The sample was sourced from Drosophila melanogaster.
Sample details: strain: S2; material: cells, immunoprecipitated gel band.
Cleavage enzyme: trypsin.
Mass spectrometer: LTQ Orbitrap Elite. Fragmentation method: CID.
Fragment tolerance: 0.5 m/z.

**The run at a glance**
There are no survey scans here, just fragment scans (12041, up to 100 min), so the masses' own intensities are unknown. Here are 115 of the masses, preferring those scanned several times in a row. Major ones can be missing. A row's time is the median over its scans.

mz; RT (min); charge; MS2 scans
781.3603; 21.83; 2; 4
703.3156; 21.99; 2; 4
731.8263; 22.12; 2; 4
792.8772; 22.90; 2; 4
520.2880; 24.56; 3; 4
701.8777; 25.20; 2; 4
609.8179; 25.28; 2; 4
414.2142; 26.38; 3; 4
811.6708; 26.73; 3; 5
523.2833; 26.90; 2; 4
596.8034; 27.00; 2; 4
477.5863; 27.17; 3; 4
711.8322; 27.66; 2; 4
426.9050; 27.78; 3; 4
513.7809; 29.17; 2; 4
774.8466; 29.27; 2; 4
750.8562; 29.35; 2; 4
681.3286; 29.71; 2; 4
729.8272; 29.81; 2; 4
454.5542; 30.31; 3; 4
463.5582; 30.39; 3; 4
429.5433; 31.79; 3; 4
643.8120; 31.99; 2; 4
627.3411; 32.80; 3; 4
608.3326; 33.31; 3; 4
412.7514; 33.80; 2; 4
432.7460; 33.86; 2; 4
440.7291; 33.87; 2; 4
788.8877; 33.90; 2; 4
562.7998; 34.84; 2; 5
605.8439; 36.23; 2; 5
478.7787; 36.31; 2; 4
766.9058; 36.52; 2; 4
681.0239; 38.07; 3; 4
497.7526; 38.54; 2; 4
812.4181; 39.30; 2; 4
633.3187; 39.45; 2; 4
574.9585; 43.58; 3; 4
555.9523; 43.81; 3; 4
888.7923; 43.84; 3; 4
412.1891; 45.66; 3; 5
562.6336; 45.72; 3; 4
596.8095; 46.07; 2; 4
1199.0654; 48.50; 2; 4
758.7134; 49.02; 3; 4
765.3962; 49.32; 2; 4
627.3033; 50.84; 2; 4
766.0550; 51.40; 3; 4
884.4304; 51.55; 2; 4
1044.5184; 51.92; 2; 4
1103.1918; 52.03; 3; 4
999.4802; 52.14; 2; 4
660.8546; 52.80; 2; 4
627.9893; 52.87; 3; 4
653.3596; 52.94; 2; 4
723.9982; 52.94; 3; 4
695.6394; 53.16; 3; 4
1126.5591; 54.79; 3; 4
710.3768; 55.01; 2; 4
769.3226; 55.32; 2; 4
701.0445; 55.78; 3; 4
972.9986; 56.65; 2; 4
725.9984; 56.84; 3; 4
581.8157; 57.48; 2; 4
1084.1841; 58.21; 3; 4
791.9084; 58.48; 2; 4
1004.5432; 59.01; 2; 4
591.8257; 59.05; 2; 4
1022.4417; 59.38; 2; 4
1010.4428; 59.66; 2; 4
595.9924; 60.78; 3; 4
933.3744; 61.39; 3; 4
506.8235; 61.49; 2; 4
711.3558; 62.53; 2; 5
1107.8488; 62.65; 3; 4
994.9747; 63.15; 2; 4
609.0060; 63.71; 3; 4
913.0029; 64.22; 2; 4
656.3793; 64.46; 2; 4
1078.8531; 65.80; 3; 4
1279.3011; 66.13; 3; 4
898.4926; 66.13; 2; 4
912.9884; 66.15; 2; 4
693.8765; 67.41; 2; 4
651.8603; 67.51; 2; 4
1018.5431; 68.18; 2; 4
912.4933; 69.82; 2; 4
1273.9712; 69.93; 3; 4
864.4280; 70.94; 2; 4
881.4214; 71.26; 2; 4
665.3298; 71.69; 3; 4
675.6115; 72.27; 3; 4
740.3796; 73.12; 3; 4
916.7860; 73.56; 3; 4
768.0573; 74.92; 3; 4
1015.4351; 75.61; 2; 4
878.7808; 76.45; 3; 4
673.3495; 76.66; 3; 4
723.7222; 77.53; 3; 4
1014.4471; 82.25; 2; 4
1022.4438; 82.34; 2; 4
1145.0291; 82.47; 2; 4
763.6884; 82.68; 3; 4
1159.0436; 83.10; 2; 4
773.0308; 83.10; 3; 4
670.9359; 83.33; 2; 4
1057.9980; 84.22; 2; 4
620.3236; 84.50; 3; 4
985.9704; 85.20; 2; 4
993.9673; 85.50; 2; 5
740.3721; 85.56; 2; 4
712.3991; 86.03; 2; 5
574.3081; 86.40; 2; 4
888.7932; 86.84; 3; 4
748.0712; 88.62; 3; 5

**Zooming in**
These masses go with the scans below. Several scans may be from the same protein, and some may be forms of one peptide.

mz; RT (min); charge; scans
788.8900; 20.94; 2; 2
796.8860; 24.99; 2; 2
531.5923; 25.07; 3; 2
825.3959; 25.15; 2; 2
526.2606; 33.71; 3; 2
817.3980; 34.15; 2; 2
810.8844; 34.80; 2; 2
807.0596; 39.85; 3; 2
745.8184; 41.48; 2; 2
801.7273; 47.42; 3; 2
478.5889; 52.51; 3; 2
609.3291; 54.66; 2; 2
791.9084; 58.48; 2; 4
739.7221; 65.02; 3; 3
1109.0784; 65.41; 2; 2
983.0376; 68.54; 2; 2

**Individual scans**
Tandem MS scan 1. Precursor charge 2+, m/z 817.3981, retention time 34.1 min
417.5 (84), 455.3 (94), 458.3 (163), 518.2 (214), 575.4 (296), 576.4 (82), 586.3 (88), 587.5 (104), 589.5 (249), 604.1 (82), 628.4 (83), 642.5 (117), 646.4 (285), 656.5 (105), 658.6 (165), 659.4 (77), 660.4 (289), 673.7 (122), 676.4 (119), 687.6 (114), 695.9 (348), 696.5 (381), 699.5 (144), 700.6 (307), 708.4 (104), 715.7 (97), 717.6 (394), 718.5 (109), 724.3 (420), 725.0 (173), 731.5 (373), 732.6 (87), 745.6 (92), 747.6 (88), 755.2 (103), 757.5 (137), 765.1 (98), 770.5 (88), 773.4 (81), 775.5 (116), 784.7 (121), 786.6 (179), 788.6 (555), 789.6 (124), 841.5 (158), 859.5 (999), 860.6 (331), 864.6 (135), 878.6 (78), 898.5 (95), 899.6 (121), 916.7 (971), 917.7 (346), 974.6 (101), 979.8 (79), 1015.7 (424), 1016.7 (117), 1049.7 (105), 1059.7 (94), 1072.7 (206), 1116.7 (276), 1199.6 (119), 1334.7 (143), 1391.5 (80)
ID: unknown

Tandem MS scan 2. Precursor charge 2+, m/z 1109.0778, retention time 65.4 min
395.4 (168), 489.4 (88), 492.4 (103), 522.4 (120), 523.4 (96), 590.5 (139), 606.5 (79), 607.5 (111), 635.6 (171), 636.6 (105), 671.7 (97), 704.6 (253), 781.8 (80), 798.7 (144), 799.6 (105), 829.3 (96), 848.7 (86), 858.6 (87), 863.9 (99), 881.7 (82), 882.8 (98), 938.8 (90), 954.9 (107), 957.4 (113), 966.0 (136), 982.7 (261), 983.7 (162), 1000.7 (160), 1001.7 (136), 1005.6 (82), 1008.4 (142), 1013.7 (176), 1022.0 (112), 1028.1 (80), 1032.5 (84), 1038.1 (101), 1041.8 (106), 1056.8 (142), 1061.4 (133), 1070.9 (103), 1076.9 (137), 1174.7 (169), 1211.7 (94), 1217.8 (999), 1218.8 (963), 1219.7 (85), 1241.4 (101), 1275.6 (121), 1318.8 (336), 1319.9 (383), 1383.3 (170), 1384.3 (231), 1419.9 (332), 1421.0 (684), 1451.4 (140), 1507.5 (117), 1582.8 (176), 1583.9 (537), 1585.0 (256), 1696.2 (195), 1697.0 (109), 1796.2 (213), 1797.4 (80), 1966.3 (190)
ID: HDGIVLYTTPSITDVLGYPR (prob. 99%)
Protein: Period circadian protein (per, P07663)
Ions assigned: 395.4 [a4]; 492.4 [y4]; 522.4 [b5]; 607.5 [a6]; 635.6 [b6]; 704.6 [y6]; 798.7 [b7]; 848.7 [y15++]; 881.7 [b8-H2O]; 954.9 [y17++]; 982.7 [b9-H2O]; 983.7 [b9-H2O M+1]; 1000.7 [b9]; 1217.8 [y11]; 1218.8 [y11 M+1]; 1318.8 [y12]; 1419.9 [y13]; 1696.2 [y15]; 1697.0 [y15 M+1]

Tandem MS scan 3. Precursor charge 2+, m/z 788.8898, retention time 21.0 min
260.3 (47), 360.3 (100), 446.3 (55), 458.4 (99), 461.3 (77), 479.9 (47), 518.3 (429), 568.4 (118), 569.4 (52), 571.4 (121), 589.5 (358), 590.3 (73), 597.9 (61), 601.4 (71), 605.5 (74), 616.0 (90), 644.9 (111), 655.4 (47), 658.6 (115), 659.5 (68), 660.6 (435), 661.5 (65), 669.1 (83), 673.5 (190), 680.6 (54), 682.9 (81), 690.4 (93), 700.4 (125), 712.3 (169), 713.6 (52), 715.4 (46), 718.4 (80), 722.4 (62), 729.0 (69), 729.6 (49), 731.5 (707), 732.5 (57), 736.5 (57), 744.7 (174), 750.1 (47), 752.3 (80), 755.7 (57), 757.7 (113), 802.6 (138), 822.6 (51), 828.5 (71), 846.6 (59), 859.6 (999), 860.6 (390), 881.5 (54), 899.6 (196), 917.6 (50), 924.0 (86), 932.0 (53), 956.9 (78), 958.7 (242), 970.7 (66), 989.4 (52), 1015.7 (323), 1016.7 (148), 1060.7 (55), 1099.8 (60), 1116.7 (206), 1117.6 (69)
ID: LESMTGVGAAAAGTGQR (prob. 99%)
Protein: Period circadian protein (per, P07663)
Ions assigned: 360.3 [y3]; 479.9 [y11++]; 518.3 [y5]; 571.4 [y6-H2O]; 589.5 [y6]; 590.3 [y6 M+1]; 601.4 [b6-H2O]; 660.6 [y7]; 661.5 [y7 M+1]; 690.4 [a7]; 700.4 [b7-H2O]; 718.4 [b7]; 731.5 [y8]; 802.6 [y9]; 828.5 [b9-H2O]; 846.6 [b9]; 859.6 [y10]; 860.6 [y10 M+1]; 899.6 [b10-H2O]; 917.6 [b10]; 958.7 [y11]; 970.7 [b11-H2O]; 1015.7 [y12]; 1016.7 [y12 M+1]; 1116.7 [y13]; 1117.6 [y13 M+1]

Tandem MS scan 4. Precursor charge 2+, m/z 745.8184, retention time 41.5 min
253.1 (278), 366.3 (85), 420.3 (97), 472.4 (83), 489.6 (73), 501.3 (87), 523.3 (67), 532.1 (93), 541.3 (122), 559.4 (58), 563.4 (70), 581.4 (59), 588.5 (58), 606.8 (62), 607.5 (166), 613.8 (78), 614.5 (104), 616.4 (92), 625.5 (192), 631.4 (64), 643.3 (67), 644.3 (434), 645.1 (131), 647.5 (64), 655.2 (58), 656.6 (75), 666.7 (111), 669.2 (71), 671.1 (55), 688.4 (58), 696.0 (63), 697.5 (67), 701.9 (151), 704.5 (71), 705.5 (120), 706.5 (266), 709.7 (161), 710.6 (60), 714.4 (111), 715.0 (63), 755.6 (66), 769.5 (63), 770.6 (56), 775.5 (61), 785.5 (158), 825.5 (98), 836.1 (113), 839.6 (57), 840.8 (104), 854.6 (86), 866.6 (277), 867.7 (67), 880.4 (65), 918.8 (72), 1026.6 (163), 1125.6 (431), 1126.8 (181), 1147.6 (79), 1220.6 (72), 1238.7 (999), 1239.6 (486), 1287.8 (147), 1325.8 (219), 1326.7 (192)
ID: VKEDSFC[Carbamidomethyl]C[Carbamidomethyl]VISM[Oxidation] (prob. 99%)
Protein: Period circadian protein (per, P07663)
Ions assigned: 253.1 [y2]; 366.3 [y3]; 472.4 [b4]; 541.3 [b5-H2O]; 559.4 [b5]; 563.4 [b9++]; 607.5 [y5-H2O]; 625.5 [y5]; 688.4 [b6-H2O]; 706.5 [b6]; 785.5 [y6]; 866.6 [b7]; 867.7 [b7 M+1]; 1026.6 [b8]; 1125.6 [b9]; 1126.8 [b9 M+1]; 1238.7 [b10]; 1239.6 [b10 M+1]; 1325.8 [b11]; 1326.7 [b11 M+1]

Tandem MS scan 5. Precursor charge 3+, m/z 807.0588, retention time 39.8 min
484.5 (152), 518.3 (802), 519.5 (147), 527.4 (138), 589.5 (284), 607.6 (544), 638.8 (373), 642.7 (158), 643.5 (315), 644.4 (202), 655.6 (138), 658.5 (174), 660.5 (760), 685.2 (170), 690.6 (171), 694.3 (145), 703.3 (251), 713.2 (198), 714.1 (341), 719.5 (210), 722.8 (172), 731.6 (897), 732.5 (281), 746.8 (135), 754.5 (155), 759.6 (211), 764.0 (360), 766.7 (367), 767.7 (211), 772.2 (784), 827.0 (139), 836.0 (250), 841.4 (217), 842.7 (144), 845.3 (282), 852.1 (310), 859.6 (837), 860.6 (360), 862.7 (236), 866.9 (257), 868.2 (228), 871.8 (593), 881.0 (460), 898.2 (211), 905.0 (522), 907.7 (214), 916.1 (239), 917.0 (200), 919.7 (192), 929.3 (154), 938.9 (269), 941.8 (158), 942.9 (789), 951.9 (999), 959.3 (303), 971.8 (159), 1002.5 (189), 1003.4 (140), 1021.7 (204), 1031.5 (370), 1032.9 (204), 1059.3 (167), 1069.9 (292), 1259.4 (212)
Against scan 3, the neutral mass is about 842.39 Da heavier. Shared peaks include that scan's y5, y6, y7 and y10.
ID: TWEAGPGKLESM[Oxidation]TGVGAAAAGTGQR (prob. 85%)
Protein: Period circadian protein (per, P07663)
Ions assigned: 518.3 [y5]; 519.5 [y5 M+1]; 527.4 [b5-H2O]; 589.5 [y6]; 660.5 [y7]; 731.6 [y8 or b14++]; 845.3 [b17++]; 859.6 [y10]; 860.6 [y10 M+1]; 916.1 [b19++]; 951.9 [b20++]; 1002.5 [y22++]; 1059.3 [b23++]

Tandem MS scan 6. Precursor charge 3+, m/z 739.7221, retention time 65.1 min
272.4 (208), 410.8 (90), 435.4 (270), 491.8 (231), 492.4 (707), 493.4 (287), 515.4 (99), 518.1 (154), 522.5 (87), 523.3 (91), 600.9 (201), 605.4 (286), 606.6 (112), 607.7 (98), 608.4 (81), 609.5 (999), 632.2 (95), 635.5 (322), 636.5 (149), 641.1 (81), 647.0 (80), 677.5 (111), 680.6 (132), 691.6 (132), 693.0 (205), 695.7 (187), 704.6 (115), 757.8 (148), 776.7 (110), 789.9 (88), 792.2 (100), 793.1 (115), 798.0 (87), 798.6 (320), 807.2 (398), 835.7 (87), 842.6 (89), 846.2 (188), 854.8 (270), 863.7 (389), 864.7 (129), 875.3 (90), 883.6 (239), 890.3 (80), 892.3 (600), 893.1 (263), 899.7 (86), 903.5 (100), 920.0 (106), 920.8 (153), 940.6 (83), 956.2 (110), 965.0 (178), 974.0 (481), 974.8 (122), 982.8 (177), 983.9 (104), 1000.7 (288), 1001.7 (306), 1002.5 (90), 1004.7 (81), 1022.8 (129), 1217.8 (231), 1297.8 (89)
The same neutral mass as scan 2, in a different charge state and at about the same time. Shared peaks include scan 2's b5, b6, b7, b9, y4, y6 and y11.
ID: HDGIVLYTTPSITDVLGYPR (prob. 99%)
Protein: Period circadian protein (per, P07663)
Ions assigned: 272.4 [y2]; 435.4 [y3]; 492.4 [y4]; 493.4 [y4 M+1]; 522.5 [b5]; 605.4 [y5]; 606.6 [y5 M+1]; 609.5 [y11++]; 635.5 [b6]; 636.5 [b6 M+1]; 704.6 [y6]; 757.8 [b14++]; 792.2 [y14++]; 798.6 [b7]; 807.2 [b15++]; 854.8 [b16-H2O++]; 863.7 [b16++]; 892.3 [b17++]; 899.7 [b8]; 974.0 [b18++]; 1000.7 [b9]; 1217.8 [y11]; 1297.8 [b12]

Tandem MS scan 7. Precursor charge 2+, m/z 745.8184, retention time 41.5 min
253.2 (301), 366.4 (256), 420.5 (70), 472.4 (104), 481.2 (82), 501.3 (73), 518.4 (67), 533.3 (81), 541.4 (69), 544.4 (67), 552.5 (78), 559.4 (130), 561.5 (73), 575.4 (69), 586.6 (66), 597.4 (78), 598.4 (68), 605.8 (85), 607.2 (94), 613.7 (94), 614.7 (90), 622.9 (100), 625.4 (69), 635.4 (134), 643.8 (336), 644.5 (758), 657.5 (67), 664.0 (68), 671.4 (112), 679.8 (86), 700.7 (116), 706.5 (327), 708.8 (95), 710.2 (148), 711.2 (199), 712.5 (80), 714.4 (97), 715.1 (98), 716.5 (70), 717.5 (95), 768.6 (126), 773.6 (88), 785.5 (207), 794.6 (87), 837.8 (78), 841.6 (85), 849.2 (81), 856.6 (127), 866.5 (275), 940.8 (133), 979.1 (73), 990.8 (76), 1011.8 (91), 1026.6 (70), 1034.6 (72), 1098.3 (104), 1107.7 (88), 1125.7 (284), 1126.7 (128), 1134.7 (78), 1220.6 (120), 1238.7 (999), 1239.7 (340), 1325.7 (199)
The same precursor as scan 4 and at about the same time. Shared peaks include that scan's b8, b9, b10, b11, y2, y3, y5 and y6.
ID: VKEDSFC[Carbamidomethyl]C[Carbamidomethyl]VISM[Oxidation] (prob. 99%)
Protein: Period circadian protein (per, P07663)
Ions assigned: 253.2 [y2]; 366.4 [y3]; 472.4 [b4]; 541.4 [b5-H2O]; 559.4 [b5]; 625.4 [y5]; 706.5 [b6]; 785.5 [y6]; 866.5 [b7]; 1026.6 [b8]; 1107.7 [b9-H2O]; 1125.7 [b9]; 1126.7 [b9 M+1]; 1134.7 [y9]; 1220.6 [b10-H2O]; 1238.7 [b10]; 1239.7 [b10 M+1]; 1325.7 [b11]

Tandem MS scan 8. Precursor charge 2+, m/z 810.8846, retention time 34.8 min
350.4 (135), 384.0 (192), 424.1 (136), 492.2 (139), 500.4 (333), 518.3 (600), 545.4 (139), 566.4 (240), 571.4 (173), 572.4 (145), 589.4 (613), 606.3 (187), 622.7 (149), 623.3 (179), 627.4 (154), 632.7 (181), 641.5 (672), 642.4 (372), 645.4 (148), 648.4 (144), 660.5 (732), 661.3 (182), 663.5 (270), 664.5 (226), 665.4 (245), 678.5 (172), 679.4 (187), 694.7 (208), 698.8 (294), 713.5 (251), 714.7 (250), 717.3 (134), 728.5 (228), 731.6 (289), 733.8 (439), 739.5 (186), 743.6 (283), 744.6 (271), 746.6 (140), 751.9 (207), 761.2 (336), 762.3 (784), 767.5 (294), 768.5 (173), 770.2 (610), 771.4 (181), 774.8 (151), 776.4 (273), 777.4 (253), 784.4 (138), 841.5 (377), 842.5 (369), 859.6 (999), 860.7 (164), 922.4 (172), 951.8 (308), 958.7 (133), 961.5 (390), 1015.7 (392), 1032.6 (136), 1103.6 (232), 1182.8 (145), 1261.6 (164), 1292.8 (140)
Relative to scan 3, the neutral mass is about 43.99 Da heavier. Recurring here: scan 3's y5, y6, y7, y8, y10, y11 and y12. Shifted by that mass: that scan's b7 to 762.3, b10 to 961.5.
ID: [Formyl]-LESM[Oxidation]TGVGAAAAGTGQR (prob. 70%); LES[Formyl]M[Oxidation]TGVGAAAAGTGQR (prob. 15%)
The peaks do not settle the modification site.
Protein: Period circadian protein (per, P07663)
Ions assigned, taking the likeliest candidate: 518.3 [y5]; 571.4 [y6-H2O]; 589.4 [y6]; 606.3 [b5]; 632.7 [y14++]; 645.4 [b6-H2O]; 660.5 [y7]; 663.5 [b6]; 713.5 [y8-H2O]; 731.6 [y8]; 762.3 [b7]; 859.6 [y10]; 860.7 [y10 M+1]; 958.7 [y11]; 961.5 [b10]; 1015.7 [y12]; 1032.6 [b11]; 1103.6 [b12]; 1261.6 [b14]

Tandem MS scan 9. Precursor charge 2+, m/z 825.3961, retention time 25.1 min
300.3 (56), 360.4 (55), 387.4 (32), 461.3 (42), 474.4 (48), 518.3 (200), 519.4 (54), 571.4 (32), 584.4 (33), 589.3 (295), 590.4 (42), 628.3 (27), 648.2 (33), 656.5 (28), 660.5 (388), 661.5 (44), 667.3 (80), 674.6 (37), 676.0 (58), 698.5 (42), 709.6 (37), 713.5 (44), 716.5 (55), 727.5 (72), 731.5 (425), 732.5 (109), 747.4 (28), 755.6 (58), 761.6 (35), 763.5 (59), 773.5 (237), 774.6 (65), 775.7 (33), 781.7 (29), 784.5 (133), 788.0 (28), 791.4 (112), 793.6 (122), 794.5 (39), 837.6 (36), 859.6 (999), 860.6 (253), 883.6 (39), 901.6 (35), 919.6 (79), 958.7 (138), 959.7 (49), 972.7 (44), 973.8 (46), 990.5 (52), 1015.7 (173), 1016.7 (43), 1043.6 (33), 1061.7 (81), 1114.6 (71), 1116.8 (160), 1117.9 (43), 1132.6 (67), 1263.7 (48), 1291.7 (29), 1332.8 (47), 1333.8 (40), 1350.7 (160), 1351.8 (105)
Relative to scan 3, this peptide measures about 73.01 Da heavier. Shared peaks include that scan's y5, y6, y7, y8, y10, y11, y12 and y13. Shifted by that mass: scan 3's b7 to 791.4, b9 to 919.6, b10 to 990.5.
ID: LE[Carbamidomethyl]SM[Oxidation]TGVGAAAAGTGQR (prob. 60%); [Carbamidomethyl]-LESM[Oxidation]TGVGAAAAGTGQR (prob. 10%)
The peaks do not settle the modification site.
Protein: Period circadian protein (per, P07663), if the peptide is right
Ions assigned, taking the likeliest candidate: 300.3 [b2]; 360.4 [y3]; 387.4 [b3]; 461.3 [y4]; 518.3 [y5]; 519.4 [y5 M+1]; 571.4 [y6-H2O]; 589.3 [y6]; 590.4 [y6 M+1]; 660.5 [y7]; 661.5 [y7 M+1]; 676.0 [y15++]; 713.5 [y8-H2O]; 731.5 [y8]; 732.5 [y8 M+1]; 763.5 [a7]; 773.5 [b7-H2O]; 774.6 [b7-H2O M+1]; 784.5 [y9-H2O]; 791.4 [b7]; 859.6 [y10]; 860.6 [y10 M+1]; 901.6 [b9-H2O]; 919.6 [b9]; 958.7 [y11]; 959.7 [y11 M+1]; 972.7 [b10-H2O]; 990.5 [b10]; 1015.7 [y12]; 1016.7 [y12 M+1]; 1043.6 [b11-H2O]; 1061.7 [b11]; 1114.6 [b12-H2O]; 1116.8 [y13]; 1117.9 [y13 M+1]; 1132.6 [b12]; 1263.7 [y14]; 1332.8 [y15-H2O]; 1350.7 [y15]; 1351.8 [y15 M+1]

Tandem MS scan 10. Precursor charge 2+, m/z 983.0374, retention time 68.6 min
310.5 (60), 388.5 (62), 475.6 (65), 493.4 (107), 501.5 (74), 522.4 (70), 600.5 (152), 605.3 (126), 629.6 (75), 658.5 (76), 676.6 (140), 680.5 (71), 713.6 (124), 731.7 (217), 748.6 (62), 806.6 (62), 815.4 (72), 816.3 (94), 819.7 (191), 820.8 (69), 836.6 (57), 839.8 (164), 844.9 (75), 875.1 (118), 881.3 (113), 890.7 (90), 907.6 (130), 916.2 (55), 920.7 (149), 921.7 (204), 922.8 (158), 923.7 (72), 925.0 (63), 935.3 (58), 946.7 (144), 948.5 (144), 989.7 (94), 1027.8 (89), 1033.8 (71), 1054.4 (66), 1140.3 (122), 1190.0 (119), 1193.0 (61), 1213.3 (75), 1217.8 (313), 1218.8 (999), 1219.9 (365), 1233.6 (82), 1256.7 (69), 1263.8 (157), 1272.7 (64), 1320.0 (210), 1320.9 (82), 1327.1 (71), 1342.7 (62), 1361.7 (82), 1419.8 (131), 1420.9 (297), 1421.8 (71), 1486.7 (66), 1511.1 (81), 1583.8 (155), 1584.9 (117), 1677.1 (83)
Relative to scan 2, this peptide measures about 252.08 Da lighter. Shared peaks include that scan's y11 and y13. Moved by the same mass: that scan's b9 to 748.6 (b7 here).
ID: GIVLYTTPSITDVLGYPR (prob. 90%)
Protein: Period circadian protein (per, P07663)
Ions assigned: 600.5 [y11-H2O++]; 605.3 [y5]; 629.6 [b6-H2O]; 748.6 [b7]; 819.7 [y7]; 820.8 [y7 M+1]; 839.8 [y15-H2O++]; 920.7 [y8]; 1027.8 [b10-H2O]; 1033.8 [y9]; 1217.8 [y11]; 1342.7 [b13-H2O]; 1419.8 [y13]

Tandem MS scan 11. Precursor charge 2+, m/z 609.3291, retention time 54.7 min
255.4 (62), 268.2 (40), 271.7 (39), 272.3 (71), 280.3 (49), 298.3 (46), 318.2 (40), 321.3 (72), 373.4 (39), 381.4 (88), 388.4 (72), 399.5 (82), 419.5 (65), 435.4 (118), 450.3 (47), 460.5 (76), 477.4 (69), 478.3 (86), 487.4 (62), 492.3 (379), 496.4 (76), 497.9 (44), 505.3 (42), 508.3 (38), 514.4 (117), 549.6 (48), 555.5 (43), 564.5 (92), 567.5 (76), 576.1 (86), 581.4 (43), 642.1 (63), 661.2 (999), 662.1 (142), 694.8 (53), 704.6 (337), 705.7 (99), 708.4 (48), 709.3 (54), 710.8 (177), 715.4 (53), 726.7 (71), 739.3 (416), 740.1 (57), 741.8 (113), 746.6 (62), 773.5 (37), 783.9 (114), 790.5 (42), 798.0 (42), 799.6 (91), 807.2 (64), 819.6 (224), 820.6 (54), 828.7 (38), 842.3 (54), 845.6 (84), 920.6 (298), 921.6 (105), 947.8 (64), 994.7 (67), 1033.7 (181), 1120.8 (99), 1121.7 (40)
Against scan 10, this peptide measures about 747.42 Da lighter. Recurring here: that scan's y7, y8 and y9.
ID: PSITDVLGYPR (prob. 99%)
Protein: Period circadian protein (per, P07663)
Ions assigned: 272.3 [y2]; 280.3 [b3-H2O]; 298.3 [b3]; 381.4 [b4-H2O]; 399.5 [b4]; 435.4 [y3]; 492.3 [y4]; 496.4 [b5-H2O]; 514.4 [b5]; 704.6 [y6]; 705.7 [y6 M+1]; 819.6 [y7]; 820.6 [y7 M+1]; 920.6 [y8]; 921.6 [y8 M+1]; 1033.7 [y9]; 1120.8 [y10]; 1121.7 [y10 M+1]

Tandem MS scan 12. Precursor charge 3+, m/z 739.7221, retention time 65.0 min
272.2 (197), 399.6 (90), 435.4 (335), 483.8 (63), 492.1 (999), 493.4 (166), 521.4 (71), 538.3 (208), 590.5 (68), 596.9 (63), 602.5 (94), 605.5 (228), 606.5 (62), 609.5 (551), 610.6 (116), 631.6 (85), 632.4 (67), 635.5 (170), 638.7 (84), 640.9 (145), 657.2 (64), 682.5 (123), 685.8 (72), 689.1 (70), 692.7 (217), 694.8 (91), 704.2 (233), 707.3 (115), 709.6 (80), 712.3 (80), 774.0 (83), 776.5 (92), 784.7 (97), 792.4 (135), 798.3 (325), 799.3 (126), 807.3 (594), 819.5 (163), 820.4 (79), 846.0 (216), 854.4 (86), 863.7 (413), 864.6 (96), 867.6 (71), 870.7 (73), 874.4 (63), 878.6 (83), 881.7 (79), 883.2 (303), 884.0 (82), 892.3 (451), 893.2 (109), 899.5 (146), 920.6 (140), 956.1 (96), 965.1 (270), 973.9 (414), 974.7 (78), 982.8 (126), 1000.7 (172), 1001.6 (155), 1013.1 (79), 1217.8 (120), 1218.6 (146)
Same precursor as scan 6 and at about the same time. The peaks in common include that scan's y2, y3, y4, y5, y6, y11, y11++ and y14++.
ID: HDGIVLYTTPSITDVLGYPR (prob. 99%)
Protein: Period circadian protein (per, P07663)
Ions assigned: 272.2 [y2]; 435.4 [y3]; 492.1 [y4]; 605.5 [y5]; 606.5 [y5 M+1]; 609.5 [y11++]; 635.5 [b6]; 704.2 [y6]; 792.4 [y14++]; 798.3 [b7 or b15-H2O++]; 807.3 [b15++]; 819.5 [y7]; 820.4 [y7 M+1]; 863.7 [b16++]; 881.7 [b8-H2O]; 883.2 [b17-H2O++]; 892.3 [b17++]; 899.5 [b8]; 920.6 [y8]; 973.9 [b18++]; 1000.7 [b9]; 1013.1 [b19-H2O++]; 1217.8 [y11]

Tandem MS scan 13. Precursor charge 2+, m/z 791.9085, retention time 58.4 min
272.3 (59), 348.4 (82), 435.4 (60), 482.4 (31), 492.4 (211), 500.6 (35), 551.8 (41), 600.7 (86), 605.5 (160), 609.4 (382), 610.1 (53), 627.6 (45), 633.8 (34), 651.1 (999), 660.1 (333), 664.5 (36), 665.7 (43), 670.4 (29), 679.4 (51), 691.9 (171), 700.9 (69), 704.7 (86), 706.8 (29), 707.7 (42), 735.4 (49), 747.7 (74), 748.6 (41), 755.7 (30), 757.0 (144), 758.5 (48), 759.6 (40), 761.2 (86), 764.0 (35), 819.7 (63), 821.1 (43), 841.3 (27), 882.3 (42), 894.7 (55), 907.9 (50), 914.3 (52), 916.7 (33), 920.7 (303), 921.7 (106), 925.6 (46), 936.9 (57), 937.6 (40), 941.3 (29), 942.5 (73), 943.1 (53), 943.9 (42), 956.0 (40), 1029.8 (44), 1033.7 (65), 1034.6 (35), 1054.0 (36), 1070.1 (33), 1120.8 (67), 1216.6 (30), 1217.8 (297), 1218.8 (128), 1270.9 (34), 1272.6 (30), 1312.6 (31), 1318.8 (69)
Compared with scan 11, this peptide measures about 365.16 Da heavier. Shared peaks include scan 11's y2, y4, y6, y7, y8, y9 and y10.
ID: YTTPSITDVLGYPR (prob. 99%)
Protein: Period circadian protein (per, P07663)
Ions assigned: 272.3 [y2]; 348.4 [b3-H2O]; 492.4 [y4]; 600.7 [y11-H2O++]; 605.5 [y5]; 609.4 [y11++]; 651.1 [y12-H2O++]; 660.1 [y12++]; 704.7 [y6]; 819.7 [y7]; 920.7 [y8]; 921.7 [y8 M+1]; 1033.7 [y9]; 1034.6 [y9 M+1]; 1120.8 [y10]; 1217.8 [y11]; 1218.8 [y11 M+1]; 1318.8 [y12]

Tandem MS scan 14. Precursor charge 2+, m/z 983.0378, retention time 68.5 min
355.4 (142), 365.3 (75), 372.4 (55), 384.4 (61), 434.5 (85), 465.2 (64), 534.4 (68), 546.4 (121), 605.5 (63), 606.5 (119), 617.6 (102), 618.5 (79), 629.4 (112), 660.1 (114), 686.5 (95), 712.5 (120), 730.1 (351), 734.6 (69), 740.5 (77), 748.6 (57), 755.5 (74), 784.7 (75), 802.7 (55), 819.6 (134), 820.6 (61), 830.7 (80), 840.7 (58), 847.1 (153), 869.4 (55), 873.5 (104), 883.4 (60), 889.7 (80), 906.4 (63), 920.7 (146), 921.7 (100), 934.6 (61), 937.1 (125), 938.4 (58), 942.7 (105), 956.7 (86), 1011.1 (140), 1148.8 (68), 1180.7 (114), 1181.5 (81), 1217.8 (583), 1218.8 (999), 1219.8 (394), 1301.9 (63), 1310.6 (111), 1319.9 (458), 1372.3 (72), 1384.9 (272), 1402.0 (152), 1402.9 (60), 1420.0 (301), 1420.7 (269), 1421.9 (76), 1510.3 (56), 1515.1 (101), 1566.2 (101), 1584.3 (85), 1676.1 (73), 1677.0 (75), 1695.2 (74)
Same precursor as scan 10 and at about the same time. Recurring here: that scan's b7, y5, y7, y8, y11 and y13.
ID: GIVLYTTPSITDVLGYPR (prob. 75%)
Protein: Period circadian protein (per, P07663), if the peptide is right
Ions assigned: 355.4 [a4]; 365.3 [b4-H2O]; 546.4 [b5]; 605.5 [y5]; 629.4 [b6-H2O]; 660.1 [y12++]; 686.5 [y6-H2O]; 748.6 [b7]; 802.7 [y7-NH3]; 819.6 [y7]; 820.6 [y7 M+1]; 920.7 [y8]; 921.7 [y8 M+1]; 1217.8 [y11]; 1301.9 [y12-NH3]; 1420.0 [y13]; 1676.1 [b16-H2O]

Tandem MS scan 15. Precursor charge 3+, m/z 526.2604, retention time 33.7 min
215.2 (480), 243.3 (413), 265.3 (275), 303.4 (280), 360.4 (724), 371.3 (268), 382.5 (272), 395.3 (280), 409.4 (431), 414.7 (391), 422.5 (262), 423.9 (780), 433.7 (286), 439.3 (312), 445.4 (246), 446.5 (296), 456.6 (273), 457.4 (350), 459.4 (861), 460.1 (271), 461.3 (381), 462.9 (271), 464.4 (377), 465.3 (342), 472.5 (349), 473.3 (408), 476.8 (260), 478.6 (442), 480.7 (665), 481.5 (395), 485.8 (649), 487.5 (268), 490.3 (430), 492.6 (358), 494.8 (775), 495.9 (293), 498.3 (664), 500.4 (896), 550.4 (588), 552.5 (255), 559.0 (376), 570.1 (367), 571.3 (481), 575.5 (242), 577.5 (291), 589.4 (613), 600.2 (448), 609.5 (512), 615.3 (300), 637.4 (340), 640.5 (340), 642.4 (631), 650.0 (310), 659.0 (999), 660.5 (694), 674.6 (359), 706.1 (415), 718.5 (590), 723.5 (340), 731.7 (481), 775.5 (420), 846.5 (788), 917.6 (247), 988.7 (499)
Same neutral mass as scan 3, at another charge, but 13 min later. Shared peaks include that scan's b7, b9, b10, y3, y6, y7 and y8.
ID: LESMTGVGAAAAGTGQR (prob. 99%)
Protein: Period circadian protein (per, P07663)
Ions assigned: 243.3 [b2]; 303.4 [y2]; 360.4 [y3]; 423.9 [b9++]; 459.4 [b10++]; 461.3 [b4 or y4]; 494.8 [b11++]; 559.0 [y13++ or b13++]; 589.4 [y6]; 609.5 [b14++]; 660.5 [y7]; 718.5 [b7]; 731.7 [y8]; 775.5 [b8]; 846.5 [b9]; 917.6 [b10]; 988.7 [b11]

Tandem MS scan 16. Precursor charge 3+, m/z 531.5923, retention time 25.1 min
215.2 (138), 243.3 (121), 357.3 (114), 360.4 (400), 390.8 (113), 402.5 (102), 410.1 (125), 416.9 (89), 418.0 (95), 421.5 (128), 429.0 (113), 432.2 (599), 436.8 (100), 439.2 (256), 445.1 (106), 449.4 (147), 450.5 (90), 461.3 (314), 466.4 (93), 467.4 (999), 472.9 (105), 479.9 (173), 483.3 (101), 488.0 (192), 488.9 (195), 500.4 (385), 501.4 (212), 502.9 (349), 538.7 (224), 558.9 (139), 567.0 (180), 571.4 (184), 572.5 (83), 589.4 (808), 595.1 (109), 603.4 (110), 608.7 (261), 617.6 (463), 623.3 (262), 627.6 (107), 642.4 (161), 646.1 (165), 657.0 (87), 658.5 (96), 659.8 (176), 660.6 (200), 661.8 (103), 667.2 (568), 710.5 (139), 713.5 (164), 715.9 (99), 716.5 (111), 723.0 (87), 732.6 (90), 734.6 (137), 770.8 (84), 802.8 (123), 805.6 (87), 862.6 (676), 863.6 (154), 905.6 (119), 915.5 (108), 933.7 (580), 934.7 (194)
Relative to scan 3, the neutral mass is about 15.99 Da heavier. Shared peaks include that scan's y3, y6, y7, y9 and y11++. Shifted by that mass: scan 3's b7 to 734.6, b9 to 862.6, b10 to 933.7.
ID: LESM[Oxidation]TGVGAAAAGTGQR (prob. 99%)
Protein: Period circadian protein (per, P07663)
Ions assigned: 243.3 [b2]; 360.4 [y3]; 461.3 [y4]; 467.4 [b10++]; 479.9 [y11++]; 502.9 [b11++]; 538.7 [b12++]; 558.9 [y13++]; 567.0 [b13++]; 571.4 [y6-H2O]; 572.5 [y6-H2O M+1]; 589.4 [y6]; 617.6 [b14++]; 646.1 [b15++]; 660.6 [y7]; 661.8 [y7 M+1]; 716.5 [b7-H2O]; 734.6 [b7]; 802.8 [y9]; 862.6 [b9]; 863.6 [b9 M+1]; 933.7 [b10]; 934.7 [b10 M+1]

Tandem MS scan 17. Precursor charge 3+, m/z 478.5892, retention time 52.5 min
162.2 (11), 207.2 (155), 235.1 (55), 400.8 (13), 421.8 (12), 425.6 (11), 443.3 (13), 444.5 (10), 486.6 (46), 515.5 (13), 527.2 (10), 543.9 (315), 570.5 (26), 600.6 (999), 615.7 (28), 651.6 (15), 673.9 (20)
ID: SFIDFVH[Carbamidomethyl]LKDR (prob. 15%); SFIDFVHLKD[Carbamidomethyl]R (prob. 15%); SFIDFVHLK[Carbamidomethyl]DR (prob. 5%)
The peaks do not settle the modification site.
Protein: Period circadian protein (per, P07663), if the peptide is right
Ions assigned, taking the likeliest candidate: 207.2 [a2]; 235.1 [b2]; 486.6 [y7++]; 543.9 [y8++]; 600.6 [y9++]; 673.9 [y10++]

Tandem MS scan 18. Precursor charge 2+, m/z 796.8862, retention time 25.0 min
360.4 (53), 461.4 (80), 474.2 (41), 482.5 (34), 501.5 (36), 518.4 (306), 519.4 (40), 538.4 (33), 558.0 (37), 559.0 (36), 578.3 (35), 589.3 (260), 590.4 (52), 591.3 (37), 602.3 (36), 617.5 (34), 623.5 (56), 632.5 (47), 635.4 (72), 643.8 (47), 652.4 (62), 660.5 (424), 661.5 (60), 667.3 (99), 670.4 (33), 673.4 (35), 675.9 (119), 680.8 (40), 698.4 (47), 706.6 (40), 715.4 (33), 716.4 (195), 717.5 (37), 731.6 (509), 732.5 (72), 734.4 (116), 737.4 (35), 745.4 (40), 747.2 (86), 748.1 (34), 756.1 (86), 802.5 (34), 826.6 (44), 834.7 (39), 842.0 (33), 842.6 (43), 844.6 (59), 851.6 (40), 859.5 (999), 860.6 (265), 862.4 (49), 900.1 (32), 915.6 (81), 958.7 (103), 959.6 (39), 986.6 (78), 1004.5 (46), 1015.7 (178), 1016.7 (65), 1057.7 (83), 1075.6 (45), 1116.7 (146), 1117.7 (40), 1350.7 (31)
Same neutral mass as scan 16, at another charge and at about the same time. Recurring here: scan 16's b7, y3, y4, y6, y7 and y9.
ID: LESM[Oxidation]TGVGAAAAGTGQR (prob. 99%)
Protein: Period circadian protein (per, P07663)
Ions assigned: 360.4 [y3]; 461.4 [y4]; 518.4 [y5]; 519.4 [y5 M+1]; 578.3 [b5]; 589.3 [y6]; 590.4 [y6 M+1]; 632.5 [y14++]; 635.4 [b6]; 660.5 [y7]; 661.5 [y7 M+1]; 675.9 [y15++]; 716.4 [b7-H2O]; 717.5 [b7-H2O M+1]; 731.6 [y8]; 732.5 [y8 M+1]; 734.4 [b7]; 802.5 [y9]; 842.6 [y10-NH3]; 844.6 [b9-H2O]; 859.5 [y10]; 860.6 [y10 M+1]; 915.6 [b10-H2O]; 958.7 [y11]; 959.6 [y11 M+1]; 986.6 [b11-H2O]; 1004.5 [b11]; 1015.7 [y12]; 1016.7 [y12 M+1]; 1057.7 [b12-H2O]; 1075.6 [b12]; 1116.7 [y13]; 1117.7 [y13 M+1]; 1350.7 [y15]

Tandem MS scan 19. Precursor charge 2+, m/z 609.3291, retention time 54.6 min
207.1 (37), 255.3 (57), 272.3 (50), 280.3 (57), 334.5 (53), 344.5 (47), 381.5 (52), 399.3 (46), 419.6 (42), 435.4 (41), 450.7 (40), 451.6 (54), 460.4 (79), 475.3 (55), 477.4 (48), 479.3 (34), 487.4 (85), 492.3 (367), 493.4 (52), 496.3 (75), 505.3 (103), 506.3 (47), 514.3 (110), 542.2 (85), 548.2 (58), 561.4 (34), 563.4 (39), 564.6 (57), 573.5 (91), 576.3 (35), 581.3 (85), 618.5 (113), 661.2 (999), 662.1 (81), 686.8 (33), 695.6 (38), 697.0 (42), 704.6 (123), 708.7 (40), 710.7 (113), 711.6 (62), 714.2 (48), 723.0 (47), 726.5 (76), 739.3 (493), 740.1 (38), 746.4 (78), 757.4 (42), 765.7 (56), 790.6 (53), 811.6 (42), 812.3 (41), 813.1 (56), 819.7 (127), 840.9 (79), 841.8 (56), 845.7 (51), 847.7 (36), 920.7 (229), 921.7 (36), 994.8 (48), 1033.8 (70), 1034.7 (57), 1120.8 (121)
The same precursor as scan 11 and at about the same time. Recurring here: scan 11's y2, y3, y4, y6, y7, y8, y9 and y10.
ID: PSITDVLGYPR (prob. 99%)
Protein: Period circadian protein (per, P07663)
Ions assigned: 255.3 [y2-NH3]; 272.3 [y2]; 280.3 [b3-H2O]; 381.5 [b4-H2O]; 399.3 [b4]; 435.4 [y3]; 475.3 [y4-NH3]; 492.3 [y4]; 493.4 [y4 M+1]; 496.3 [b5-H2O]; 514.3 [b5]; 704.6 [y6]; 726.5 [b7]; 765.7 [b8-H2O]; 819.7 [y7]; 920.7 [y8]; 921.7 [y8 M+1]; 1033.8 [y9]; 1034.7 [y9 M+1]; 1120.8 [y10]

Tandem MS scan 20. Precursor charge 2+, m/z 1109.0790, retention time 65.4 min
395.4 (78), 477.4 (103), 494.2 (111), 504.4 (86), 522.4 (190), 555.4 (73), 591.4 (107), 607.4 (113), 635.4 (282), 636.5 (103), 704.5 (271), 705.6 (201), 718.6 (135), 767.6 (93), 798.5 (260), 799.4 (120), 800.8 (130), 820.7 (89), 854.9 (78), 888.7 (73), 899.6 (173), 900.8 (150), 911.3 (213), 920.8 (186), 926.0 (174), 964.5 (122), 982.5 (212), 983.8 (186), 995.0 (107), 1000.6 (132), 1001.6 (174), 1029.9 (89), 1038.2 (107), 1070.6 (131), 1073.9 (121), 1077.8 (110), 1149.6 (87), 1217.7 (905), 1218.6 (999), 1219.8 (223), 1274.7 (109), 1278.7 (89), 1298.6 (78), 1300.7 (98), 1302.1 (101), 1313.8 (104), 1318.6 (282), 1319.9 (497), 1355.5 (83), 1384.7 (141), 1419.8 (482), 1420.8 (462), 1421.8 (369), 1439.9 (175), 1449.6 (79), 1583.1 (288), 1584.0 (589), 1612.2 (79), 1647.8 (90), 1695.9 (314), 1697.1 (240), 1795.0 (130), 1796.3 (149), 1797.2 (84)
The same neutral mass as scan 6, at another charge and at about the same time. Shared peaks include scan 6's b5, b6, b7, b8, b9, y6 and y11.
ID: HDGIVLYTTPSITDVLGYPR (prob. 90%)
Protein: Period circadian protein (per, P07663)
Ions assigned: 395.4 [a4]; 504.4 [b5-H2O]; 522.4 [b5]; 607.4 [a6]; 635.4 [b6]; 636.5 [b6 M+1]; 704.5 [y6]; 798.5 [b7]; 799.4 [b7 M+1]; 899.6 [b8]; 920.8 [y8]; 982.5 [b9-H2O]; 1000.6 [b9]; 1217.7 [y11]; 1300.7 [y12-H2O]; 1318.6 [y12]; 1419.8 [y13]; 1420.8 [y13 M+1]; 1583.1 [y14]; 1695.9 [y15]; 1697.1 [y15 M+1]; 1795.0 [y16]

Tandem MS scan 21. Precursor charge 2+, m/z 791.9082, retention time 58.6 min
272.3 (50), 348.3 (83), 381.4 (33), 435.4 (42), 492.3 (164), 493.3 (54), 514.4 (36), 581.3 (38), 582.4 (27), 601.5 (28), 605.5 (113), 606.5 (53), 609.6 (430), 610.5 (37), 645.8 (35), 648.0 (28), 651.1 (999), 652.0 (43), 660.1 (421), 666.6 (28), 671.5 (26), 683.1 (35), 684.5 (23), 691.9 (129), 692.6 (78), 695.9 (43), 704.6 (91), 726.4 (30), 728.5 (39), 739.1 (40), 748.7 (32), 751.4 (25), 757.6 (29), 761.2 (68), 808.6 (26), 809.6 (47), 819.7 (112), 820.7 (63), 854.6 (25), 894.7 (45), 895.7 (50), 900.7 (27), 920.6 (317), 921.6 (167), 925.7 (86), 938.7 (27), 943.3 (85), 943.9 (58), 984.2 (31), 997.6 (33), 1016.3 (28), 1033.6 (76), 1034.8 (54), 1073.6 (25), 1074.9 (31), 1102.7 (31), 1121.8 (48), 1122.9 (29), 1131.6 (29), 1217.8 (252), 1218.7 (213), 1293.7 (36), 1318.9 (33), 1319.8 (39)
The same precursor as scan 13 and at about the same time. Shared peaks include that scan's y6, y7, y8, y9, y11, y11++, y12 and y12++.
ID: YTTPSITDVLGYPR (prob. 99%)
Protein: Period circadian protein (per, P07663)
Ions assigned: 272.3 [y2]; 348.3 [b3-H2O]; 492.3 [y4]; 493.3 [y4 M+1]; 605.5 [y5]; 606.5 [y5 M+1]; 609.6 [y11++]; 651.1 [y12-H2O++]; 660.1 [y12++]; 704.6 [y6]; 819.7 [y7]; 820.7 [y7 M+1]; 920.6 [y8]; 921.6 [y8 M+1]; 1033.6 [y9]; 1073.6 [b10-H2O]; 1102.7 [y10-H2O]; 1217.8 [y11]; 1218.7 [y11 M+1]; 1293.7 [b12-H2O]; 1318.9 [y12]

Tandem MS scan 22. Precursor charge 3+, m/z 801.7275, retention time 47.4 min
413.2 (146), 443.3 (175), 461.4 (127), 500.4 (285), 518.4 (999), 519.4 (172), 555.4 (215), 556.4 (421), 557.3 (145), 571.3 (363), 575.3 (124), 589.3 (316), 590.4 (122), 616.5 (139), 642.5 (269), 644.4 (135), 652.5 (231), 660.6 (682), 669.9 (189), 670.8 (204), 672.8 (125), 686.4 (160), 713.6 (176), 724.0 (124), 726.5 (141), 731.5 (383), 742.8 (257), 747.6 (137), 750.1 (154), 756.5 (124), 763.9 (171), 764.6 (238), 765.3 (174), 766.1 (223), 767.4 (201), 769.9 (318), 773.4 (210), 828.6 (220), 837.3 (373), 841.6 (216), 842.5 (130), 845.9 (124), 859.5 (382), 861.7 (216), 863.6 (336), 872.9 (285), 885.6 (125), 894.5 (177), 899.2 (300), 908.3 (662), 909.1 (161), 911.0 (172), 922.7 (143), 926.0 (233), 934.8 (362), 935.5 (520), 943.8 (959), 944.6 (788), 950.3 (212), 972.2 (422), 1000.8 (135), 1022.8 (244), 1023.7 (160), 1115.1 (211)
Relative to scan 5, this peptide measures about 15.99 Da lighter. The peaks in common include scan 5's y5, y6, y7 and y10. Shifted by that mass, divided by the ion's charge: that scan's b17++ to 837.3, b19++ to 908.3, b20++ to 943.8.
ID: TWEAGPGKLESMTGVGAAAAGTGQR (prob. 90%)
Protein: Period circadian protein (per, P07663)
Ions assigned: 461.4 [y4]; 518.4 [y5]; 519.4 [y5 M+1]; 589.3 [y6]; 590.4 [y6 M+1]; 642.5 [b6 or y7-H2O]; 644.4 [b12++]; 660.6 [y7]; 731.5 [y8]; 837.3 [b17++]; 859.5 [y10]; 863.6 [b18-H2O++]; 899.2 [b19-H2O++]; 908.3 [b19++]; 943.8 [b20++]; 972.2 [b21++]; 1022.8 [b22++]; 1115.1 [b24++]

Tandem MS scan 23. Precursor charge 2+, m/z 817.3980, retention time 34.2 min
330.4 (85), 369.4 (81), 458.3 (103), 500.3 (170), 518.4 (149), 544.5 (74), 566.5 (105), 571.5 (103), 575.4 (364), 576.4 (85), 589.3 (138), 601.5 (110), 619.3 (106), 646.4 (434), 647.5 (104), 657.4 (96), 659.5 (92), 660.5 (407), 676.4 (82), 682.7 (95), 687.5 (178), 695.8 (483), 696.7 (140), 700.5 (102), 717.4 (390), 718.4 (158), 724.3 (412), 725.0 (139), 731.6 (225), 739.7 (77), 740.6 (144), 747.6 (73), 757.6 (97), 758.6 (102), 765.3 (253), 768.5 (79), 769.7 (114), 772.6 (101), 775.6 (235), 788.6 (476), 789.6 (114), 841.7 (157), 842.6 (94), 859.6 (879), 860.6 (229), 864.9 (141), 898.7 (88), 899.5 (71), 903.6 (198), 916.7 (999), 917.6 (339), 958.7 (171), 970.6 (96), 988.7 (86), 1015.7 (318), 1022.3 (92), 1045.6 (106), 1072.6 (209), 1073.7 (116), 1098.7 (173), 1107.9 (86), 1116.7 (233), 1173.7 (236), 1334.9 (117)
ID: unidentified

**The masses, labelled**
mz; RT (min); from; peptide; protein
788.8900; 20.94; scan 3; LESMTGVGAAAAGTGQR; per
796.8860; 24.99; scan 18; LESM[Oxidation]TGVGAAAAGTGQR; per
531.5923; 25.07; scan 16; LESM[Oxidation]TGVGAAAAGTGQR; per
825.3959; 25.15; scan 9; LE[Carbamidomethyl]SM[Oxidation]TGVGAAAAGTGQR (uncertain); per, if the peptide is right
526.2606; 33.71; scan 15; LESMTGVGAAAAGTGQR; per
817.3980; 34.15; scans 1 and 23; no label; -
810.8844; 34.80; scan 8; [Formyl]-LESM[Oxidation]TGVGAAAAGTGQR (site uncertain); per
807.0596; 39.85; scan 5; TWEAGPGKLESM[Oxidation]TGVGAAAAGTGQR; per
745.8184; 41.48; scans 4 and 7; VKEDSFC[Carbamidomethyl]C[Carbamidomethyl]VISM[Oxidation]; per
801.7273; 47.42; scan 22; TWEAGPGKLESMTGVGAAAAGTGQR; per
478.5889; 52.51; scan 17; SFIDFVH[Carbamidomethyl]LKDR (only a guess); per, if the peptide is right
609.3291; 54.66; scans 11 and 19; PSITDVLGYPR; per
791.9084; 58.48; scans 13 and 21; YTTPSITDVLGYPR; per
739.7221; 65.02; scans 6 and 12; HDGIVLYTTPSITDVLGYPR; per
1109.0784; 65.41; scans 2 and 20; HDGIVLYTTPSITDVLGYPR; per
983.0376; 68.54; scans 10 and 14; GIVLYTTPSITDVLGYPR; per

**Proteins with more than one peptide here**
- Scans 2, 3, 4, 5, 6, 7, 8, 10, 11, 12, 13, 15, 16, 18, 19, 20, 21 and 22: 7 peptides of Period circadian protein (per, P07663). These scans cover residues 207-231 and 235-266 of its 1224 residues. Scans 9, 14 and 17 may belong here too.